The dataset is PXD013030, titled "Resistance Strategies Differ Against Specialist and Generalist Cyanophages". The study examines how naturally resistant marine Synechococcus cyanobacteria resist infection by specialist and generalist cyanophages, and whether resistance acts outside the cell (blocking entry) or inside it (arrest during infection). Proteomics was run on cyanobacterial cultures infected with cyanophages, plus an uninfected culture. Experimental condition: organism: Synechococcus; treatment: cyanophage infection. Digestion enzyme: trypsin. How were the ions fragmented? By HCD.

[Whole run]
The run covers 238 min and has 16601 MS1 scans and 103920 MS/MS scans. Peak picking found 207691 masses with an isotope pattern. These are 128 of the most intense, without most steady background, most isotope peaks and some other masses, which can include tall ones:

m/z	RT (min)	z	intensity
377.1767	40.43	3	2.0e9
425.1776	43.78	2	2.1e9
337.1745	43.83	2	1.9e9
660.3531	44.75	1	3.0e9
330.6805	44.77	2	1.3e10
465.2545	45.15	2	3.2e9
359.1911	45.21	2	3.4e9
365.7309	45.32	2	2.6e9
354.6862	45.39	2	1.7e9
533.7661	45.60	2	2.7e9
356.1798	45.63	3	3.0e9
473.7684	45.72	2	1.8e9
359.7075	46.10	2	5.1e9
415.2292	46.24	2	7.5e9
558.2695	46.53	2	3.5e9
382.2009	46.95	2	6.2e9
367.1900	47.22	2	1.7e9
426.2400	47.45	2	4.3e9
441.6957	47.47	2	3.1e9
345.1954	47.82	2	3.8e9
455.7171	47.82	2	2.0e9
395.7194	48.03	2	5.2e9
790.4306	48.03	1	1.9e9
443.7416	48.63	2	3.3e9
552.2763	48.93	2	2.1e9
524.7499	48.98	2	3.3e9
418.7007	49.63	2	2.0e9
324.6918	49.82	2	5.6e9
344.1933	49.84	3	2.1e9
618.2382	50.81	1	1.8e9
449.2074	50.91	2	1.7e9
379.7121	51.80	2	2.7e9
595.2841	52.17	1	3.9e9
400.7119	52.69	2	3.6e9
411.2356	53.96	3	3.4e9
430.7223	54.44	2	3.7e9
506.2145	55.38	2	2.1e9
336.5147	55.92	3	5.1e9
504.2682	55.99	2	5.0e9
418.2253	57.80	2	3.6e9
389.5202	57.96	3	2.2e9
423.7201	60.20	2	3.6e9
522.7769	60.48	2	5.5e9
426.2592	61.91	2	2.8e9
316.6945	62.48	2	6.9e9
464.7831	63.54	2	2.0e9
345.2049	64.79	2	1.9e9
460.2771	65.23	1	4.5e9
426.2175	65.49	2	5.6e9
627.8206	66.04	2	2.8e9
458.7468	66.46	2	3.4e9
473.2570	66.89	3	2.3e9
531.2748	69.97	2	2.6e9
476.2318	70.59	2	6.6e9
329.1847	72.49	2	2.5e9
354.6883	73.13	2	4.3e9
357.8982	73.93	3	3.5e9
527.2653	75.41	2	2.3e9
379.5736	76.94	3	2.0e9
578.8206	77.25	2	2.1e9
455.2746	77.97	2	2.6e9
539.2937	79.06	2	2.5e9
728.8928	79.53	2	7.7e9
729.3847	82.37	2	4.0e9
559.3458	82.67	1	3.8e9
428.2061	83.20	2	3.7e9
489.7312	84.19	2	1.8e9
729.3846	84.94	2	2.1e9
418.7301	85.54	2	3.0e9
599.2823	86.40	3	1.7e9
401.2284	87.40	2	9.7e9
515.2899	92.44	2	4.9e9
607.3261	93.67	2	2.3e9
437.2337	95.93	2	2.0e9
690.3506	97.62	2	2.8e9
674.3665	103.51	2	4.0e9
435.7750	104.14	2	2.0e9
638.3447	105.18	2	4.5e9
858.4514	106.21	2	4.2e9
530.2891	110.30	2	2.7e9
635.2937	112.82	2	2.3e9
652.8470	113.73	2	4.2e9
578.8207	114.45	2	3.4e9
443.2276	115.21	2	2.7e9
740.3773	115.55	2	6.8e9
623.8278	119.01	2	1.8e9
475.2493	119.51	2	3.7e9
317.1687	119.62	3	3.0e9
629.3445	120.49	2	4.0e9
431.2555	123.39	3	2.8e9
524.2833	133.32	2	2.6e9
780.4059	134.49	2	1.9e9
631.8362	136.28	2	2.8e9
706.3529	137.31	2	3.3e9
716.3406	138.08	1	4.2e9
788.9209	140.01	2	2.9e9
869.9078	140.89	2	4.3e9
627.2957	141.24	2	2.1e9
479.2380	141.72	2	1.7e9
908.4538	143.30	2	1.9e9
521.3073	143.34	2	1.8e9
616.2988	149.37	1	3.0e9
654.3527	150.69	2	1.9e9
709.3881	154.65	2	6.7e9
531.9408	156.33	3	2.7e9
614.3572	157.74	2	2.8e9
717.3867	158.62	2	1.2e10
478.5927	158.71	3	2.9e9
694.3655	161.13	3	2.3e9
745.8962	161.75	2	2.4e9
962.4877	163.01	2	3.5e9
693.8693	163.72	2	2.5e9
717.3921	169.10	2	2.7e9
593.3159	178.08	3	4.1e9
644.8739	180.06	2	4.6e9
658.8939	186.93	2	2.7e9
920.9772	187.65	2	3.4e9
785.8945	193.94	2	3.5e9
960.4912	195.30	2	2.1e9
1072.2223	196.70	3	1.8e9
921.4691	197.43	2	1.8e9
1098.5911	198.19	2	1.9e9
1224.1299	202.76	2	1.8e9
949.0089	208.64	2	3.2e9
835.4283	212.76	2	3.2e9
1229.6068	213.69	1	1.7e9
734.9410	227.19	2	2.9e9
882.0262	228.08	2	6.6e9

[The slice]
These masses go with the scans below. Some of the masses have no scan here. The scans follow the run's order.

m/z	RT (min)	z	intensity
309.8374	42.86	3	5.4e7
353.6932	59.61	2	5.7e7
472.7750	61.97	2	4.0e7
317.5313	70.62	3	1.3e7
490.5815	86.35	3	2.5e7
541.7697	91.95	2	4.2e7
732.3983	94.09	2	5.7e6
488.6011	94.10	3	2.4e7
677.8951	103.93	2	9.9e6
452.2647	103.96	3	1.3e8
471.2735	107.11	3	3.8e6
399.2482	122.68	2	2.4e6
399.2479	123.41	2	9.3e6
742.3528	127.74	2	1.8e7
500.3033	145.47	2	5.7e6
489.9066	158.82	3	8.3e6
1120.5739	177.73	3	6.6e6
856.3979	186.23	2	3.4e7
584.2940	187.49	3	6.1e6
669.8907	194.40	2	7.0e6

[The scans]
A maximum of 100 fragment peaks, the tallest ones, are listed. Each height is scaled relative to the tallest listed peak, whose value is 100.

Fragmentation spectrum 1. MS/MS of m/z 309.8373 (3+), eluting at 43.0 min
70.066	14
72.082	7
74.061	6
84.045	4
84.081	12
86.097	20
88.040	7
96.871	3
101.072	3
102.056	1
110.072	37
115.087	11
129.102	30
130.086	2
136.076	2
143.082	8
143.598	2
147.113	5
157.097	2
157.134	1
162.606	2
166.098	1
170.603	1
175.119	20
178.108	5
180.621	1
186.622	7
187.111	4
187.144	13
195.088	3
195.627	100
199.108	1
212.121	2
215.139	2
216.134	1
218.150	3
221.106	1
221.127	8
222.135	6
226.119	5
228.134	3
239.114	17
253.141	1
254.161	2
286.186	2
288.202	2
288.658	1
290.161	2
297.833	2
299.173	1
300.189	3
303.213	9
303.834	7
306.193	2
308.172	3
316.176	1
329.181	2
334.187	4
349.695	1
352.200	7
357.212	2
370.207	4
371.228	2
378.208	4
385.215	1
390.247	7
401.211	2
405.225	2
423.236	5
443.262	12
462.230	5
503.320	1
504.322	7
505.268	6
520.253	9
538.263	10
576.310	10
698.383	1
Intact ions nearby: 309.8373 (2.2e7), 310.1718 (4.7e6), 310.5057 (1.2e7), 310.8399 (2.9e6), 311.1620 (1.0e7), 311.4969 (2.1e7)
Peak identities: Imm-T = 74.061, Imm-K-NH3 = 84.081, Imm-L/I = 86.097, Imm-D = 88.040, Imm-H = 110.072, y2-NH3++ = 143.598, y1 = 175.119, y3-H2O++ = 186.622, y3-NH3++ = 187.111, TI-CO internal = 187.144, y3++ = 195.627, b4++ = 212.121, TI internal = 215.139, SK internal = 216.134, b2-H2O = 221.106, b2 = 239.114, y4++ = 253.141, y2-NH3 = 286.186, y5++ = 288.658, y2 = 303.213, precursor-H2O+++ = 303.834, b3-H2O = 334.187, b3 = 352.200, y3 = 390.247, b4-H2O = 405.225, b4 = 423.236, y4 = 505.268, b5-H2O = 520.253, b5 = 538.263, y5 = 576.310
Proposed peptide: HTIADSKR
Reliability: 0.90

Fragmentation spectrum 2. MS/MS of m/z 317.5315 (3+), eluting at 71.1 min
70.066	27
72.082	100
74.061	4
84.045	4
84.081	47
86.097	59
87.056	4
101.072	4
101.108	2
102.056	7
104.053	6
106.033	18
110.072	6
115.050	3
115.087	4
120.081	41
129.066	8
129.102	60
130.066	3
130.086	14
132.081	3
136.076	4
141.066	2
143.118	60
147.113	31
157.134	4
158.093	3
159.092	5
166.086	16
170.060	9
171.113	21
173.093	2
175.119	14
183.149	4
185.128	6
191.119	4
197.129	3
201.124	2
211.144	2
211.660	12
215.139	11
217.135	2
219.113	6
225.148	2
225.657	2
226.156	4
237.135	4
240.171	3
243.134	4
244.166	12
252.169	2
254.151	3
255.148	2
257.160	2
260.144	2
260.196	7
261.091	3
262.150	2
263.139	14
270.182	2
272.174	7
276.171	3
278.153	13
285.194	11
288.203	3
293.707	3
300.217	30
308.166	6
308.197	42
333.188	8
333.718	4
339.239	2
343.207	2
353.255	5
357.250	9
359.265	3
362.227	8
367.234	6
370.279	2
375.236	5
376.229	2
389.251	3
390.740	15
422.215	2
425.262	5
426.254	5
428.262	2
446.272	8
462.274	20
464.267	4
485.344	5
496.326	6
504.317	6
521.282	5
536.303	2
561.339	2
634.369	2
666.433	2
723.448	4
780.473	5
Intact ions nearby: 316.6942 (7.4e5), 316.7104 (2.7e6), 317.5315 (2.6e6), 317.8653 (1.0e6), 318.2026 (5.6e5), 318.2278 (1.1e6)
Peak identities: Imm-V = 72.082, y1++ = 74.061, Imm-K-NH3 = 84.081, Imm-L/I = 86.097, Imm-K = 101.108, Imm-H = 110.072, y1-H2O = 129.102, y1-NH3 = 130.086, a2 = 143.118, y1 = 147.113, b2 = 171.113, y2 = 260.196, y6++ = 333.718, y3 = 359.265, y7++ = 362.227, y8++ = 390.740, y9++ = 426.254, y4 = 496.326, y6 = 666.433, y7 = 723.448, y8 = 780.473
Proposed peptide: VAGGGIHVLK
Reliability: 0.99

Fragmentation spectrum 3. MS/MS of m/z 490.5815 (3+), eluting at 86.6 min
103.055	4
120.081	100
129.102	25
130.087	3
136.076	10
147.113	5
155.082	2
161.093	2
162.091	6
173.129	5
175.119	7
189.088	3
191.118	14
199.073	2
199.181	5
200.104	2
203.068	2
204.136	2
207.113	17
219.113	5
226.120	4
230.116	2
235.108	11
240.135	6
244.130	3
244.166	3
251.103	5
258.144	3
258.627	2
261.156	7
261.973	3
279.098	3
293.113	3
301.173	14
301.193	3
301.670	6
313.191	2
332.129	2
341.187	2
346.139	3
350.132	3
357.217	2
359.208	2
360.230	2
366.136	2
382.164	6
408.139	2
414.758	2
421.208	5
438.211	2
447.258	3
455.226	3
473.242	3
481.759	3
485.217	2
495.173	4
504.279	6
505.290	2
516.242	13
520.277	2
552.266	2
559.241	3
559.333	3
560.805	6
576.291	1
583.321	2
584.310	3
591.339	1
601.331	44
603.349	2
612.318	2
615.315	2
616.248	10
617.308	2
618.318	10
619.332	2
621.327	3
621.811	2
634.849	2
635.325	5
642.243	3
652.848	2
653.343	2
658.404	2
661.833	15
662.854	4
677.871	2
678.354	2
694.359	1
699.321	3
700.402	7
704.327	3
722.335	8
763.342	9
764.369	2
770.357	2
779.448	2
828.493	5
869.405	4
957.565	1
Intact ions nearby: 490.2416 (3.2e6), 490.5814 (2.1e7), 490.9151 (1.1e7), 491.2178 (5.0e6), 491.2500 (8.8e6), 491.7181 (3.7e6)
Peak identities: Imm-F = 120.081, y1-H2O = 129.102, y1-NH3 = 130.087, Imm-Y = 136.076, y1 = 147.113, PG internal = 155.082, SD internal = 203.068, a2 = 207.113, b2 = 235.108, EK-H2O internal = 240.135, y2-NH3 = 244.130, DY-CO internal = 251.103, EK internal = 258.144, y2 = 261.156, DY internal = 279.098, YE internal = 293.113, y6++ = 301.173, b3-H2O = 332.129, b3 = 350.132, DYE internal = 408.139, YEK internal = 421.208, y4 = 447.258, PGSVN internal = 455.226, SDYE internal = 495.173, y5 = 504.279, YEKV internal = 520.277, y10++ = 560.805, y6-H2O = 583.321, y6-NH3 = 584.310, y6 = 601.331, y11++ = 618.318, b5 = 642.243, y12++ = 661.833, y7 = 700.402, y8 = 828.493, b7 = 869.405
Proposed peptide: FSDYEKVPGSVNK
Reliability: 0.99

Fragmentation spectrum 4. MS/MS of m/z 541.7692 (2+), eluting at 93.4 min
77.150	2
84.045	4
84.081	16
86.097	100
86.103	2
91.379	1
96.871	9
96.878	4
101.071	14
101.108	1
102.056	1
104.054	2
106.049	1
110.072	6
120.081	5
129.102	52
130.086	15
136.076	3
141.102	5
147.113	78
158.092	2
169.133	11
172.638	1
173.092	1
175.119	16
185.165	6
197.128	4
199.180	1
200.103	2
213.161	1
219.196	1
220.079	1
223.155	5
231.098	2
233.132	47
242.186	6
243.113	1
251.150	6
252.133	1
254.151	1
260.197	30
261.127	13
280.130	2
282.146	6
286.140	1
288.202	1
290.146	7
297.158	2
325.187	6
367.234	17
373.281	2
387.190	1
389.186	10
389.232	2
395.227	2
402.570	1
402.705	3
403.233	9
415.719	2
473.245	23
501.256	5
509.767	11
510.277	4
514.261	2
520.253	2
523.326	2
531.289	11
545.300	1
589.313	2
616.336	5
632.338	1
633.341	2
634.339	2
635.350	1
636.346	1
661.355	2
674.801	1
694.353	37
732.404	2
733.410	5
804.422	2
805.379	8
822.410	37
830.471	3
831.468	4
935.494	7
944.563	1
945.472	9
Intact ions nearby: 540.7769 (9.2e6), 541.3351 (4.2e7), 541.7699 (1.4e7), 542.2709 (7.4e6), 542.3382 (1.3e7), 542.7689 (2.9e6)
Peak identities: Imm-Q-NH3 = 84.045, Imm-L/I = 86.097, Imm-Q = 101.071, Imm-M = 104.054, Imm-Y = 136.076, y1-NH3 = 158.092, y1 = 175.119, b2-CH4SO = 197.128, a2 = 233.132, b2-H2O = 243.113, b2 = 261.127, y2 = 290.146, b3-CH4SO = 325.187, b3 = 389.186, y6-H2O++ = 402.705, y3 = 403.233, precursor-CH4SO++ = 509.767, y4-NH3 = 514.261, y4 = 531.289, y5 = 694.353, y6-NH3 = 805.379, y6 = 822.410, y7 = 935.494
Proposed peptide: M(ox)LQYQIDR
Reliability: 0.99

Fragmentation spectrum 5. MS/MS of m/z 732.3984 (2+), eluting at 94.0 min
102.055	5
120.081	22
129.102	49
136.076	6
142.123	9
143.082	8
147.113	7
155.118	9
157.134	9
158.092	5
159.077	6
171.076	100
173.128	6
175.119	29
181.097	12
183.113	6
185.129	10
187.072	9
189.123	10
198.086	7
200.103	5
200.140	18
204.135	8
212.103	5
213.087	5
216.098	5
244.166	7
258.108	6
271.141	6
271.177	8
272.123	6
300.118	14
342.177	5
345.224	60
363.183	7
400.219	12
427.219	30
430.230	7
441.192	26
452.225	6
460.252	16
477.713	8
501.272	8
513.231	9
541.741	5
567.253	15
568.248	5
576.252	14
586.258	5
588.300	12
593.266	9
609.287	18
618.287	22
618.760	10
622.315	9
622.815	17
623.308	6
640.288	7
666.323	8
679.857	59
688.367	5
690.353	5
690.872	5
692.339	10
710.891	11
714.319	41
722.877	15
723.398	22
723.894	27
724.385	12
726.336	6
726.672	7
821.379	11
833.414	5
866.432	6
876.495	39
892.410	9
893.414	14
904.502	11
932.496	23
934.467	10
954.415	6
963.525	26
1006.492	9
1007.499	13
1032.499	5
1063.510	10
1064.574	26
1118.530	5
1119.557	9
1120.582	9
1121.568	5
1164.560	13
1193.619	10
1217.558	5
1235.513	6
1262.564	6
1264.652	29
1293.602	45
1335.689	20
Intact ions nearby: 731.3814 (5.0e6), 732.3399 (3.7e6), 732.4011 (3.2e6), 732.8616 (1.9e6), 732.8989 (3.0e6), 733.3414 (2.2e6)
Peak identities: Imm-E = 102.055, Imm-Y = 136.076, y1-NH3 = 158.092, y1 = 175.119, b2-NH3 = 183.113, b2 = 200.140, b3 = 271.177, AAE internal = 272.123, b4 = 400.219, b5 = 501.272, b6 = 588.300, precursor-H2O++ = 723.398, precursor-H2O++ iso1 = 723.894, y7 = 876.495, y8 = 963.525, y9 = 1064.574, y10 = 1193.619, y11 = 1264.652, y12 = 1335.689
Proposed peptide: KAAETSPVQLTYR
Reliability: 0.99

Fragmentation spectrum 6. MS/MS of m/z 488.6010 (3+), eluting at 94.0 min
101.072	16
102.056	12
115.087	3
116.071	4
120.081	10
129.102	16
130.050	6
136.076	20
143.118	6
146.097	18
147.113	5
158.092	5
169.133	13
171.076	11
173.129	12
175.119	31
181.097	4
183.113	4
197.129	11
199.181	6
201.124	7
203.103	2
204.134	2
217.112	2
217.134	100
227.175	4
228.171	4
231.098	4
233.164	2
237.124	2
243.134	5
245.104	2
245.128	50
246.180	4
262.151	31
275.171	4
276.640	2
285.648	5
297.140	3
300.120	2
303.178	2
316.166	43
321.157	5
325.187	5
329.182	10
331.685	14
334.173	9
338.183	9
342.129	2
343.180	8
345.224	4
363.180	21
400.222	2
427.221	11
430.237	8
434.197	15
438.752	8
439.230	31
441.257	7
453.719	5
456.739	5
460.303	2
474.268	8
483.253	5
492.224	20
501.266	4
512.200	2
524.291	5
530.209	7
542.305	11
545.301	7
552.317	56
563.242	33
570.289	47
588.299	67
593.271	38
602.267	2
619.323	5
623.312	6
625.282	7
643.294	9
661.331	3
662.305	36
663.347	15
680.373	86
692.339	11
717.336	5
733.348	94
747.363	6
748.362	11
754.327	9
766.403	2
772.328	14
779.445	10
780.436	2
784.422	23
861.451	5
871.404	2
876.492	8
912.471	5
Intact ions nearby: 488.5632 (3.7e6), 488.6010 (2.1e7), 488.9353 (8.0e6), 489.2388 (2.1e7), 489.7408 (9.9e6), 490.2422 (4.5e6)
Same neutral mass as scan 5, at another charge and at about the same time. Shared peaks include scan 5's b4, b5, b6, y1 and y7.
Peak identities: Imm-Q = 101.072, Imm-E = 102.056, Imm-Y = 136.076, y1-NH3 = 158.092, y1 = 175.119, b2-NH3 = 183.113, b6-H2O++ = 285.648, y2-NH3 = 321.157, PVQ internal = 325.187, y5-H2O++ = 331.685, b7-H2O++ = 334.173, y2 = 338.183, b7++ = 343.180, b4 = 400.222, y7-NH3++ = 430.237, y7++ = 438.752, y3 = 439.230, b9++ = 456.739, b5-H2O = 483.253, b5 = 501.266, y4 = 552.317, b6-H2O = 570.289, b6 = 588.299, y5-NH3 = 663.347, y5 = 680.373, b8-H2O = 766.403, y6 = 779.445, b8 = 784.422, y7 = 876.492, b9 = 912.471
Proposed peptide: KAAETSPVQLTYR
Reliability: 0.99

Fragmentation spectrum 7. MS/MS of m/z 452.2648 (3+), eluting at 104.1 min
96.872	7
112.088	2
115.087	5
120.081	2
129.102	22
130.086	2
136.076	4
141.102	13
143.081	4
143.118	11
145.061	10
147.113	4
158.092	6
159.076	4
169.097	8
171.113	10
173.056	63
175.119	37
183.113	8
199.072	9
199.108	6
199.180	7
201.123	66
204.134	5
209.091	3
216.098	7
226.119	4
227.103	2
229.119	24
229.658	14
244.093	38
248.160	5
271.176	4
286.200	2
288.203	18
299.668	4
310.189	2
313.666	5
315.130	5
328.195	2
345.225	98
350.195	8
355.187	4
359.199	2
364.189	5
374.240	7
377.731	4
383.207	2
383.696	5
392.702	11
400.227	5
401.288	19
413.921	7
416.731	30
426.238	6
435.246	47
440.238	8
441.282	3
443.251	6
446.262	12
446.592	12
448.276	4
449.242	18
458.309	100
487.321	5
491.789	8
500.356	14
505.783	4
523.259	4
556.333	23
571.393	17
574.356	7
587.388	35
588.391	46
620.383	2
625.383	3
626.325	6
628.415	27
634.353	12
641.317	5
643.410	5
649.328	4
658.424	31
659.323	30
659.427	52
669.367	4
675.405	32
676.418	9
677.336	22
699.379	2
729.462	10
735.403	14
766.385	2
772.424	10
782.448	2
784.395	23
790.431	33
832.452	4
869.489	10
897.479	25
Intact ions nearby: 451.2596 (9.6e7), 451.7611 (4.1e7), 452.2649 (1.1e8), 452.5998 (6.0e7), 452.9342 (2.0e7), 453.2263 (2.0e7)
Peak identities: Imm-R-NH3 = 112.088, y1-NH3 = 158.092, y1 = 175.119, b2-H2O = 226.119, b2-NH3 = 227.103, y4++ = 229.658, y2-NH3 = 271.176, y5++ = 286.200, y2 = 288.203, b5++ = 313.666, y3-NH3 = 328.195, y3 = 345.225, b6-H2O++ = 355.187, b6++ = 364.189, b3-NH3 = 383.207, b7-H2O++ = 383.696, b7++ = 392.702, b3 = 400.227, y11+++ = 413.921, b8-H2O++ = 440.238, y4-NH3 = 441.282, precursor-H2O+++ = 446.262, precursor-NH3+++ = 446.592, b8++ = 449.242, y4 = 458.309, b9++ = 505.783, y10++ = 556.333, y5 = 571.393, y11++ = 620.383, b5 = 626.325, y6 = 628.415, y7 = 729.462, b7-H2O = 766.385, b7 = 784.395, a8 = 869.489, b8 = 897.479
Proposed peptide: DKRPETGLLGLR
Reliability: 0.99

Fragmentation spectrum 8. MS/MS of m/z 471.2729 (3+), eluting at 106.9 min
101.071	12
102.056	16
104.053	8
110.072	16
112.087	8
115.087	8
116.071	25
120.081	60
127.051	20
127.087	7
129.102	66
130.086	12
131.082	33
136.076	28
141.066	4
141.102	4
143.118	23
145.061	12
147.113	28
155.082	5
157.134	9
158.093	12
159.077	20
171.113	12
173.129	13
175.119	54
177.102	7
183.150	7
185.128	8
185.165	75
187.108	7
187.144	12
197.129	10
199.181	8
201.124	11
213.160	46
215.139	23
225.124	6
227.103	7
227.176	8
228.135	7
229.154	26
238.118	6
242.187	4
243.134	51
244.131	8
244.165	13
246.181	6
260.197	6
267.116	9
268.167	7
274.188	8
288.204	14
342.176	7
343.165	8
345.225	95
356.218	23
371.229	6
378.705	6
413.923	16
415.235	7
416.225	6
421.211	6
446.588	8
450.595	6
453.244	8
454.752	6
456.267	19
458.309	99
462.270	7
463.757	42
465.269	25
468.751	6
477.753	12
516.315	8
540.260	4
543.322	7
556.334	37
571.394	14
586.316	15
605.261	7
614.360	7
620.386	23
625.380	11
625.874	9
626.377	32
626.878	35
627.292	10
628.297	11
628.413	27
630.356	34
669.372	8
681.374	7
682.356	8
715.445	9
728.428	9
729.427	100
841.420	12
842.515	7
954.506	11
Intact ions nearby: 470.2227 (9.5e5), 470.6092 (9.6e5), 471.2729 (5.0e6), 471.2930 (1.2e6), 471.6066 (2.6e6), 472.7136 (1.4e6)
Against scan 7, this peptide measures about 57.02 Da heavier. Recurring here: that scan's y2, y3, y4, y5, y6, y10++, y11++ and y11+++. Shifted by that mass, divided by the ion's charge: scan 7's b5++ to 342.176, b7 to 841.420, b7++ to 421.211, b8 to 954.506, b8++ to 477.753.
Peak identities: Imm-E = 102.056, Imm-R-NH3 = 112.087, a1 = 145.061, y1-NH3 = 158.093, y1 = 175.119, y2 = 288.204, b5++ = 342.176, y3 = 345.225, y11+++ = 413.923, b7++ = 421.211, y4 = 458.309, precursor-H2O+++ = 465.269, b8-H2O++ = 468.751, b8++ = 477.753, y10++ = 556.334, y5 = 571.394, y11++ = 620.386, y6 = 628.413, b7 = 841.420, b8 = 954.506
Proposed peptide: (cam)-DKRPETGLLGLR
Reliability: 0.55
Could also be: D(cam)KRPETGLLGLR, 0.15; DK(cam)RPETGLLGLR, 0.15
Too few site-determining ions to place the modification firmly.

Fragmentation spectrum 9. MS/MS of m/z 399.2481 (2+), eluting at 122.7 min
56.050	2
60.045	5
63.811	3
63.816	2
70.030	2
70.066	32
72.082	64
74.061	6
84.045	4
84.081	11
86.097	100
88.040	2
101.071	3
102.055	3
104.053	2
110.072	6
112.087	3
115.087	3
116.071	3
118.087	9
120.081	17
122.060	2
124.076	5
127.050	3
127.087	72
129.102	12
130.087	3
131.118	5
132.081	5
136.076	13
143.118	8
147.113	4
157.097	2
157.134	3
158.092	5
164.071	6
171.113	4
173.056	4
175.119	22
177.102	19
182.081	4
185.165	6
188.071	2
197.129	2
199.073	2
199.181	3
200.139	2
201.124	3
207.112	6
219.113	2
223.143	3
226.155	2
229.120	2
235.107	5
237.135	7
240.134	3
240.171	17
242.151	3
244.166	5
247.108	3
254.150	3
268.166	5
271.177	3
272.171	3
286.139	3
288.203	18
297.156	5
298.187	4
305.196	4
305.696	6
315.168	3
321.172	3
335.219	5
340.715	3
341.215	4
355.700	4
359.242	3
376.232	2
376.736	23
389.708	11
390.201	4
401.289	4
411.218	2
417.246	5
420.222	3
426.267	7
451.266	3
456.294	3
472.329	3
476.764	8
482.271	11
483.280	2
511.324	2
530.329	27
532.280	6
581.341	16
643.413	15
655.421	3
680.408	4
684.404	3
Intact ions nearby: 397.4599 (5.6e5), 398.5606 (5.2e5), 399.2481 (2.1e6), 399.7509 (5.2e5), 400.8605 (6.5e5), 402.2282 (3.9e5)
Peak identities: Imm-P = 70.066, Imm-E-H2O = 84.045, Imm-L/I = 86.097, Imm-E = 102.055, Imm-R-NH3 = 112.087, a2 = 143.118, y1-NH3 = 158.092, b2 = 171.113, y1 = 175.119, a3 = 240.171, b3 = 268.166, y3 = 417.246, y4 = 530.329, y6 = 684.404
Proposed peptide: LGPLLER
Reliability: 0.80
Could also be: LGPLELR, 0.05
Two adjacent residues could be the other way round.

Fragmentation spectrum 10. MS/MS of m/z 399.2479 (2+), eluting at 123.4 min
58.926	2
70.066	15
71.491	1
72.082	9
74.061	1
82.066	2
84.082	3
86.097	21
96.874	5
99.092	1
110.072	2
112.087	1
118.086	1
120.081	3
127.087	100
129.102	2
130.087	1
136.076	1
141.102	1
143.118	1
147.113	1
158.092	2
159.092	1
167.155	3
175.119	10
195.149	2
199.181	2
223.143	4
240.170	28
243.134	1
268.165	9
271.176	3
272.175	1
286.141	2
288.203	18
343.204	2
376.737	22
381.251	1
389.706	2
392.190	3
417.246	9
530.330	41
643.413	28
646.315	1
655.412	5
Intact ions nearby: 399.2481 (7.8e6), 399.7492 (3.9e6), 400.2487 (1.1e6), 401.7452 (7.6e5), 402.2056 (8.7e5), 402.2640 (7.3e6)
Peak identities: Imm-P = 70.066, Imm-L/I = 86.097, Imm-R-NH3 = 112.087, a2 = 143.118, y1-NH3 = 158.092, y1 = 175.119, a3 = 240.170, b3 = 268.165, b4 = 381.251, y3 = 417.246, y4 = 530.330
Proposed peptide: LGPLLER
Reliability: 0.65
Could also be: LGPLELR, 0.05
Two adjacent residues could be the other way round.

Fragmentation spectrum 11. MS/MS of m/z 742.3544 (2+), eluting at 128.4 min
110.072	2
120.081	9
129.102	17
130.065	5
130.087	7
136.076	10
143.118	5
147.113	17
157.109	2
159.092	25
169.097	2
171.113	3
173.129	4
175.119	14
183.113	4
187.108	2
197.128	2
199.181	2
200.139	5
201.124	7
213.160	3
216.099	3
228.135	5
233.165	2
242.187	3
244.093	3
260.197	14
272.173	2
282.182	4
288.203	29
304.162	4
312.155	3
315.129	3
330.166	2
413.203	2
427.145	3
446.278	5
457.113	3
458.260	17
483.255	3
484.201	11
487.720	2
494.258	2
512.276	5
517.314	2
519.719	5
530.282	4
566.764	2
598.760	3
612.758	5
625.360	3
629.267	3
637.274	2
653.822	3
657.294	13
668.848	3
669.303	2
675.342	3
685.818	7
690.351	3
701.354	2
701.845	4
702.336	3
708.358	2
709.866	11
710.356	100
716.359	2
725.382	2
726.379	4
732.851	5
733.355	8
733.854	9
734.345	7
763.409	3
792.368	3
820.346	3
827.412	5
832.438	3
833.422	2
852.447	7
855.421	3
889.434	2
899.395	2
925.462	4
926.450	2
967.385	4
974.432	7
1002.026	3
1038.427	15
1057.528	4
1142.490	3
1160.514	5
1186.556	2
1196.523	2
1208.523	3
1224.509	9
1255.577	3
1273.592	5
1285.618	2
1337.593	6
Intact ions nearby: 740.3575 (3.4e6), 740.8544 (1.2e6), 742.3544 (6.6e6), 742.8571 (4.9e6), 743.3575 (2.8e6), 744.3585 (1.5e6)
Peak identities: y1-H2O = 129.102, y1-NH3 = 130.087, Imm-Y = 136.076, y1 = 147.113, Imm-W = 159.092, y2-H2O = 242.187, y2 = 260.197, y3 = 446.278, b9++ = 484.201, y4 = 517.314, b10++ = 519.719, b11++ = 612.758, b7 = 657.294, b12++ = 669.303, precursor-CH4SO++ = 710.356, precursor-H2O++ = 733.355, precursor-H2O++ iso1 = 733.854, y6-CH4SO = 763.409, y6 = 827.412, b9 = 967.385, b10-CH4SO = 974.432, b10 = 1038.427, b11-CH4SO = 1160.514, y10-NH3 = 1196.523, b11 = 1224.509, b12-CH4SO = 1273.592, b12 = 1337.593
Proposed peptide: RGGSPSDYM(ox)AWLK
Reliability: 0.99

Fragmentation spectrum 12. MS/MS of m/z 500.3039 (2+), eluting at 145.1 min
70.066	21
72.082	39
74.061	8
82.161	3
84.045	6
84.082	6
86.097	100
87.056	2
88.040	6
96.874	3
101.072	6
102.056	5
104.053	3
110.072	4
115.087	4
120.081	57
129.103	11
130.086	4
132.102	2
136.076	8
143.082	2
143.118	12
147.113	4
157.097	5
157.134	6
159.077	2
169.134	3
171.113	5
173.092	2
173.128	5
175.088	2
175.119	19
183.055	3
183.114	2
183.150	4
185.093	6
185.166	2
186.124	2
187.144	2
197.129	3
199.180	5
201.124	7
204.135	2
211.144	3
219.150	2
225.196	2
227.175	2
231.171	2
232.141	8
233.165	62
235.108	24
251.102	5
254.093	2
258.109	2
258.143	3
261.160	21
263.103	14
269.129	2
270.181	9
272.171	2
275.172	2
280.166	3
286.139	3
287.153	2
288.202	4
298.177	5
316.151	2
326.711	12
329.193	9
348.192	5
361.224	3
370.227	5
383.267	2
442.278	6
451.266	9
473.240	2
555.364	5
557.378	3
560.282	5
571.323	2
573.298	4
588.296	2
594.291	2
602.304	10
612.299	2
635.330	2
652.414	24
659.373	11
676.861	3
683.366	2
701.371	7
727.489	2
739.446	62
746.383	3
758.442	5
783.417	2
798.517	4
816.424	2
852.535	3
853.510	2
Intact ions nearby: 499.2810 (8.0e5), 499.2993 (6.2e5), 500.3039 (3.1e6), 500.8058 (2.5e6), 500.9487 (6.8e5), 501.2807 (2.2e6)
Peak identities: Imm-P = 70.066, Imm-L/I = 86.097, Imm-F = 120.081, IG-CO internal = 143.118, SP-CO internal = 157.097, IG internal = 171.113, IS-CO internal = 173.128, y1 = 175.119, IS-H2O internal = 183.114, PL-CO internal = 183.150, SP internal = 185.093, LI-CO internal = 199.180, IS internal = 201.124, PL internal = 211.144, LI internal = 227.175, a2 = 233.165, b2 = 261.160, y2 = 272.171, ISP-H2O internal = 280.166, ISP internal = 298.177, y6++ = 326.711, y3 = 329.193, b3 = 348.192, y7-H2O++ = 361.224, y7++ = 370.227, y4 = 442.278, y5 = 555.364, y6 = 652.414, y7 = 739.446, y8 = 852.535
Proposed peptide: FISPLIGPR
Reliability: 0.99

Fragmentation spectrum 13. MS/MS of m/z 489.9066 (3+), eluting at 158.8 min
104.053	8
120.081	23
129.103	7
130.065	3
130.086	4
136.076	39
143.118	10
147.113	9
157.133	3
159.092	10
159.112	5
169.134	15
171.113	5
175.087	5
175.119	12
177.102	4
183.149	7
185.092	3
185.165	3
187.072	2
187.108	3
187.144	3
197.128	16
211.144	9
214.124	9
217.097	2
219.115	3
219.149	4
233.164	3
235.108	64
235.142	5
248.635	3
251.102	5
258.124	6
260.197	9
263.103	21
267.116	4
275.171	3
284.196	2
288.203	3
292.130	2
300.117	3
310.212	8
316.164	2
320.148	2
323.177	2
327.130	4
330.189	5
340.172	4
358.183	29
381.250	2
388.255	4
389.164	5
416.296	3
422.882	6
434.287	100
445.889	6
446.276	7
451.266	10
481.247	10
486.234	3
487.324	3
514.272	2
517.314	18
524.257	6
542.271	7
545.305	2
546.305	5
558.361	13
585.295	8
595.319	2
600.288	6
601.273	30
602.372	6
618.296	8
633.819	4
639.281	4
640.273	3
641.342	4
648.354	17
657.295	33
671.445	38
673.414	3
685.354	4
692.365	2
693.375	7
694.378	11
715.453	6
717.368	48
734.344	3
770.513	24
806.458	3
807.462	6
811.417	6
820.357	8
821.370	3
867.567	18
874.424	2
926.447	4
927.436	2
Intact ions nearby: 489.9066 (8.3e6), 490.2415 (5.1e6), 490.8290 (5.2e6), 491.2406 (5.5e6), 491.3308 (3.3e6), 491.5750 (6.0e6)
Against scan 11, the neutral mass is about 16.00 Da lighter. The peaks in common include scan 11's b7, y1, y2, y3 and y4. Moved by the same mass: scan 11's y6 to 811.417.
Peak identities: Imm-M = 104.053, y1-H2O = 129.103, y1-NH3 = 130.086, Imm-Y = 136.076, y1 = 147.113, Imm-W = 159.092, b5-H2O++ = 219.115, y2 = 260.197, PSD internal = 300.117, y5-NH3++ = 316.164, b7-H2O++ = 320.148, a4 = 330.189, b4-H2O = 340.172, b4 = 358.183, MAW internal = 389.164, y3 = 446.276, a6 = 514.272, y4 = 517.314, b6-H2O = 524.257, b6 = 542.271, b7-H2O = 639.281, b7-NH3 = 640.273, y5 = 648.354, b7 = 657.295, y6 = 811.417, b8 = 820.357, y7 = 926.447
Proposed peptide: RGGSPSDYMAWLK
Reliability: 0.99
Probably mixed in: IPVLAVIGAK (2+, m/z 490.83): b2 = 211.144, y3 = 275.171, b3 = 310.212, y4 = 388.255, y5 = 487.324, y6 = 558.361, y7 = 671.445, y8 = 770.513, y9 = 867.567

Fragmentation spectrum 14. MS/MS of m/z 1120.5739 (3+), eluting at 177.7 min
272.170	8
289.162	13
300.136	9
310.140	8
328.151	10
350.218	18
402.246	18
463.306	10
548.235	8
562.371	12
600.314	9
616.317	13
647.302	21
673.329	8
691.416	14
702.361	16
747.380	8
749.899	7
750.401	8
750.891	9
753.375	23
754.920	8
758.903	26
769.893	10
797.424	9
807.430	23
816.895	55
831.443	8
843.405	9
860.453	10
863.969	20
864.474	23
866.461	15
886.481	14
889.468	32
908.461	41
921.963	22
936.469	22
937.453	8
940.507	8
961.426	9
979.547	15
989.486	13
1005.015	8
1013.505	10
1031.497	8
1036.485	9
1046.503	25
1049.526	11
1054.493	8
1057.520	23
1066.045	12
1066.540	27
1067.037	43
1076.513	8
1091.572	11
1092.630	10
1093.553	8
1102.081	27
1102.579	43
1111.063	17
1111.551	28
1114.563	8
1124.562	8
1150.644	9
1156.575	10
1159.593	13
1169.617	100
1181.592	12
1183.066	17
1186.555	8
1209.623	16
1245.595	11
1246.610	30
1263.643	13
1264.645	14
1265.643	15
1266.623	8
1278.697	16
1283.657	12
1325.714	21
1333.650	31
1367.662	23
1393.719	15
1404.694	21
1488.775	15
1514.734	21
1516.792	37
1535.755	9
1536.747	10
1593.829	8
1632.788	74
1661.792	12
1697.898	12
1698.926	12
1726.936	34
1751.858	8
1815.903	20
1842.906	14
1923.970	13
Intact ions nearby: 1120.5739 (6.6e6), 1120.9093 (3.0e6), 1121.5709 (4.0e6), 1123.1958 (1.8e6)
Peak identities: y2 = 289.162, PMA internal = 300.136, b3 = 350.218, y3 = 402.246, b4 = 463.306, b5 = 562.371, b6 = 691.416, b12++ = 702.361, b13-H2O++ = 749.899, b13-NH3++ = 750.401, b13++ = 758.903, b14++ = 807.430, y14++ = 816.895, b15++ = 863.969, b15++ iso1 = 864.474, y7 = 886.481, y16++ = 921.963, b18-NH3++ = 1005.015, y8 = 1046.503, y27+++ = 1049.526, b20-H2O++ = 1091.572, precursor-NH3+++ = 1114.563, y9 = 1159.593, y10 = 1246.610, y11 = 1333.650, y12 = 1404.694, b13 = 1516.792, y14 = 1632.788, b15 = 1726.936, y16 = 1842.906
Proposed peptide: VLHLVEKPEQDDLPLPMASSLC(cam)NQEIINR at M+1
Reliability: 0.99

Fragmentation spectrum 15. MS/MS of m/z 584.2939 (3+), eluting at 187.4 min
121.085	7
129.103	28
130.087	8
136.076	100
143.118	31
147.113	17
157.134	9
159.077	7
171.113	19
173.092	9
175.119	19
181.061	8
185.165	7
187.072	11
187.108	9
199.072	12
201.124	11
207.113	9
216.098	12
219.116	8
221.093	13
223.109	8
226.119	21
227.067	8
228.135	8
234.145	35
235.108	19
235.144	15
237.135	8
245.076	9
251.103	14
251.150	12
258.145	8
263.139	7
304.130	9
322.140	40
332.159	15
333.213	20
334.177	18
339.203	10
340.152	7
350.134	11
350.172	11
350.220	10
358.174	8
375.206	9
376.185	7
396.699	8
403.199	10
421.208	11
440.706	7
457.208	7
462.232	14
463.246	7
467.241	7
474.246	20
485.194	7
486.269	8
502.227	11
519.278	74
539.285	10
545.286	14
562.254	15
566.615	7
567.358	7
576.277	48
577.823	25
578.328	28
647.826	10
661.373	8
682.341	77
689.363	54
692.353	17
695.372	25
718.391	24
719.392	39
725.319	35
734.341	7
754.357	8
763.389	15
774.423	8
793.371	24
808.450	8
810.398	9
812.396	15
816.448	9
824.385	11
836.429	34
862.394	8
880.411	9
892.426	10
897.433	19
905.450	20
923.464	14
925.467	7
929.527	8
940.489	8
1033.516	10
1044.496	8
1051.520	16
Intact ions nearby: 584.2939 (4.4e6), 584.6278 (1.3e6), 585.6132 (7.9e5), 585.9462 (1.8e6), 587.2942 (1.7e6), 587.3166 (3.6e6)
Peak identities: y1-H2O = 129.103, y1-NH3 = 130.087, Imm-Y = 136.076, y1 = 147.113, b2-H2O = 227.067, y2 = 234.145, b2 = 245.076, y3 = 333.213, b3-H2O = 340.152, YGE internal = 350.134, LVH internal = 350.220, y7-H2O++ = 396.699, y8-NH3++ = 440.706, b8-H2O++ = 462.232, y5 = 519.278, b5-H2O = 576.277, y11++ = 647.826, y6 = 682.341, b6-H2O = 689.363, y7-NH3 = 793.371, y7 = 810.398, b7-H2O = 836.429, y8-NH3 = 880.411, y8 = 897.433, b8-H2O = 923.464, y9 = 1044.496, b9-H2O = 1051.520
Proposed peptide: EDLVHLFSQYGEVSK
Reliability: 0.99

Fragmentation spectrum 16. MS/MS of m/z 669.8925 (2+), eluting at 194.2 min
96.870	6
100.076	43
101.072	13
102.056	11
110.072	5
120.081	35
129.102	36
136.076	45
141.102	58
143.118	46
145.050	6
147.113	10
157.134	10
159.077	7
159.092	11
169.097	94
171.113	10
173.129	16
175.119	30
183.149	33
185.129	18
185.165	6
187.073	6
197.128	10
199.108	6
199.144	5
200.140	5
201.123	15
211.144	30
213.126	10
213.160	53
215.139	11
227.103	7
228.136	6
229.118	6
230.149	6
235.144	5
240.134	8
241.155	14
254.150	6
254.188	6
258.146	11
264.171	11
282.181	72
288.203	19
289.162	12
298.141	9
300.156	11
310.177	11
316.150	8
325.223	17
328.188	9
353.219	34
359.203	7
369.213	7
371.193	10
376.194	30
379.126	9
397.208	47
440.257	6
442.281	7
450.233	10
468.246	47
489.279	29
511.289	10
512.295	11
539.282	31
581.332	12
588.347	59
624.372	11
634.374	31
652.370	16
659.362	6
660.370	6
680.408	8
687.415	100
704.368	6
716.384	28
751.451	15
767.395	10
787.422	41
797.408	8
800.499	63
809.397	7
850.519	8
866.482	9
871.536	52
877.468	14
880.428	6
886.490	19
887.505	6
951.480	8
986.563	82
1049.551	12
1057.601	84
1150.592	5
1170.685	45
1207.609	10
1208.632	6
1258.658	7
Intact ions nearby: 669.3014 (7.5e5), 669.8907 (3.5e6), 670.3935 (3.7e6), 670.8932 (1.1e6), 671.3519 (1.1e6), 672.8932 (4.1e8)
Peak identities: a2 = 141.102, LA-CO internal = 157.134, AD-CO internal = 159.077, b2 = 169.097, LS-CO internal = 173.129, y1 = 175.119, PL-CO internal = 183.149, LA internal = 185.129, IV-CO internal = 185.165, AD internal = 187.073, VV internal = 199.144, LS internal = 201.123, PL internal = 211.144, IV internal = 213.160, LSG-H2O internal = 240.134, a3 = 254.188, LSG internal = 258.146, b3-H2O = 264.171, b3 = 282.181, y3 = 289.162, LAD internal = 300.156, a4 = 325.223, b4 = 353.219, LADA internal = 371.193, y4 = 376.194, PLAD internal = 397.208, b5-H2O = 450.233, b5 = 468.246, y5 = 489.279, a6 = 511.289, b6 = 539.282, PLADAI internal = 581.332, y6 = 588.347, a7 = 624.372, y13++ = 634.374, b7 = 652.370, y7 = 687.415, y8 = 800.499, y9 = 871.536, y10 = 986.563, y11 = 1057.601, y12 = 1170.685
Proposed peptide: APLADAIVVLSGGR
Reliability: 0.99

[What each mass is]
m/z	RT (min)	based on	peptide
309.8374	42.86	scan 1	HTIADSKR
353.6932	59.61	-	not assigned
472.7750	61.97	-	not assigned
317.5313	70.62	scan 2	VAGGGIHVLK
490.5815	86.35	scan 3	FSDYEKVPGSVNK
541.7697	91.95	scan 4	M(ox)LQYQIDR
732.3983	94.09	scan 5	KAAETSPVQLTYR
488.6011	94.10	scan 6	KAAETSPVQLTYR
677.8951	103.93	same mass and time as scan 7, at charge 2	DKRPETGLLGLR
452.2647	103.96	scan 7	DKRPETGLLGLR
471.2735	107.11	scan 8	(cam)-DKRPETGLLGLR (site uncertain)
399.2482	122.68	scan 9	LGPLLER (uncertain)
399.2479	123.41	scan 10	LGPLLER (uncertain)
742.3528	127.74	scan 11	RGGSPSDYM(ox)AWLK
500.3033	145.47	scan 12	FISPLIGPR
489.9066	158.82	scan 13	RGGSPSDYMAWLK
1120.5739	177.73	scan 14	VLHLVEKPEQDDLPLPMASSLC(cam)NQEIINR at M+1
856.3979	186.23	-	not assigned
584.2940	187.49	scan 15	EDLVHLFSQYGEVSK
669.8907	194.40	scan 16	APLADAIVVLSGGR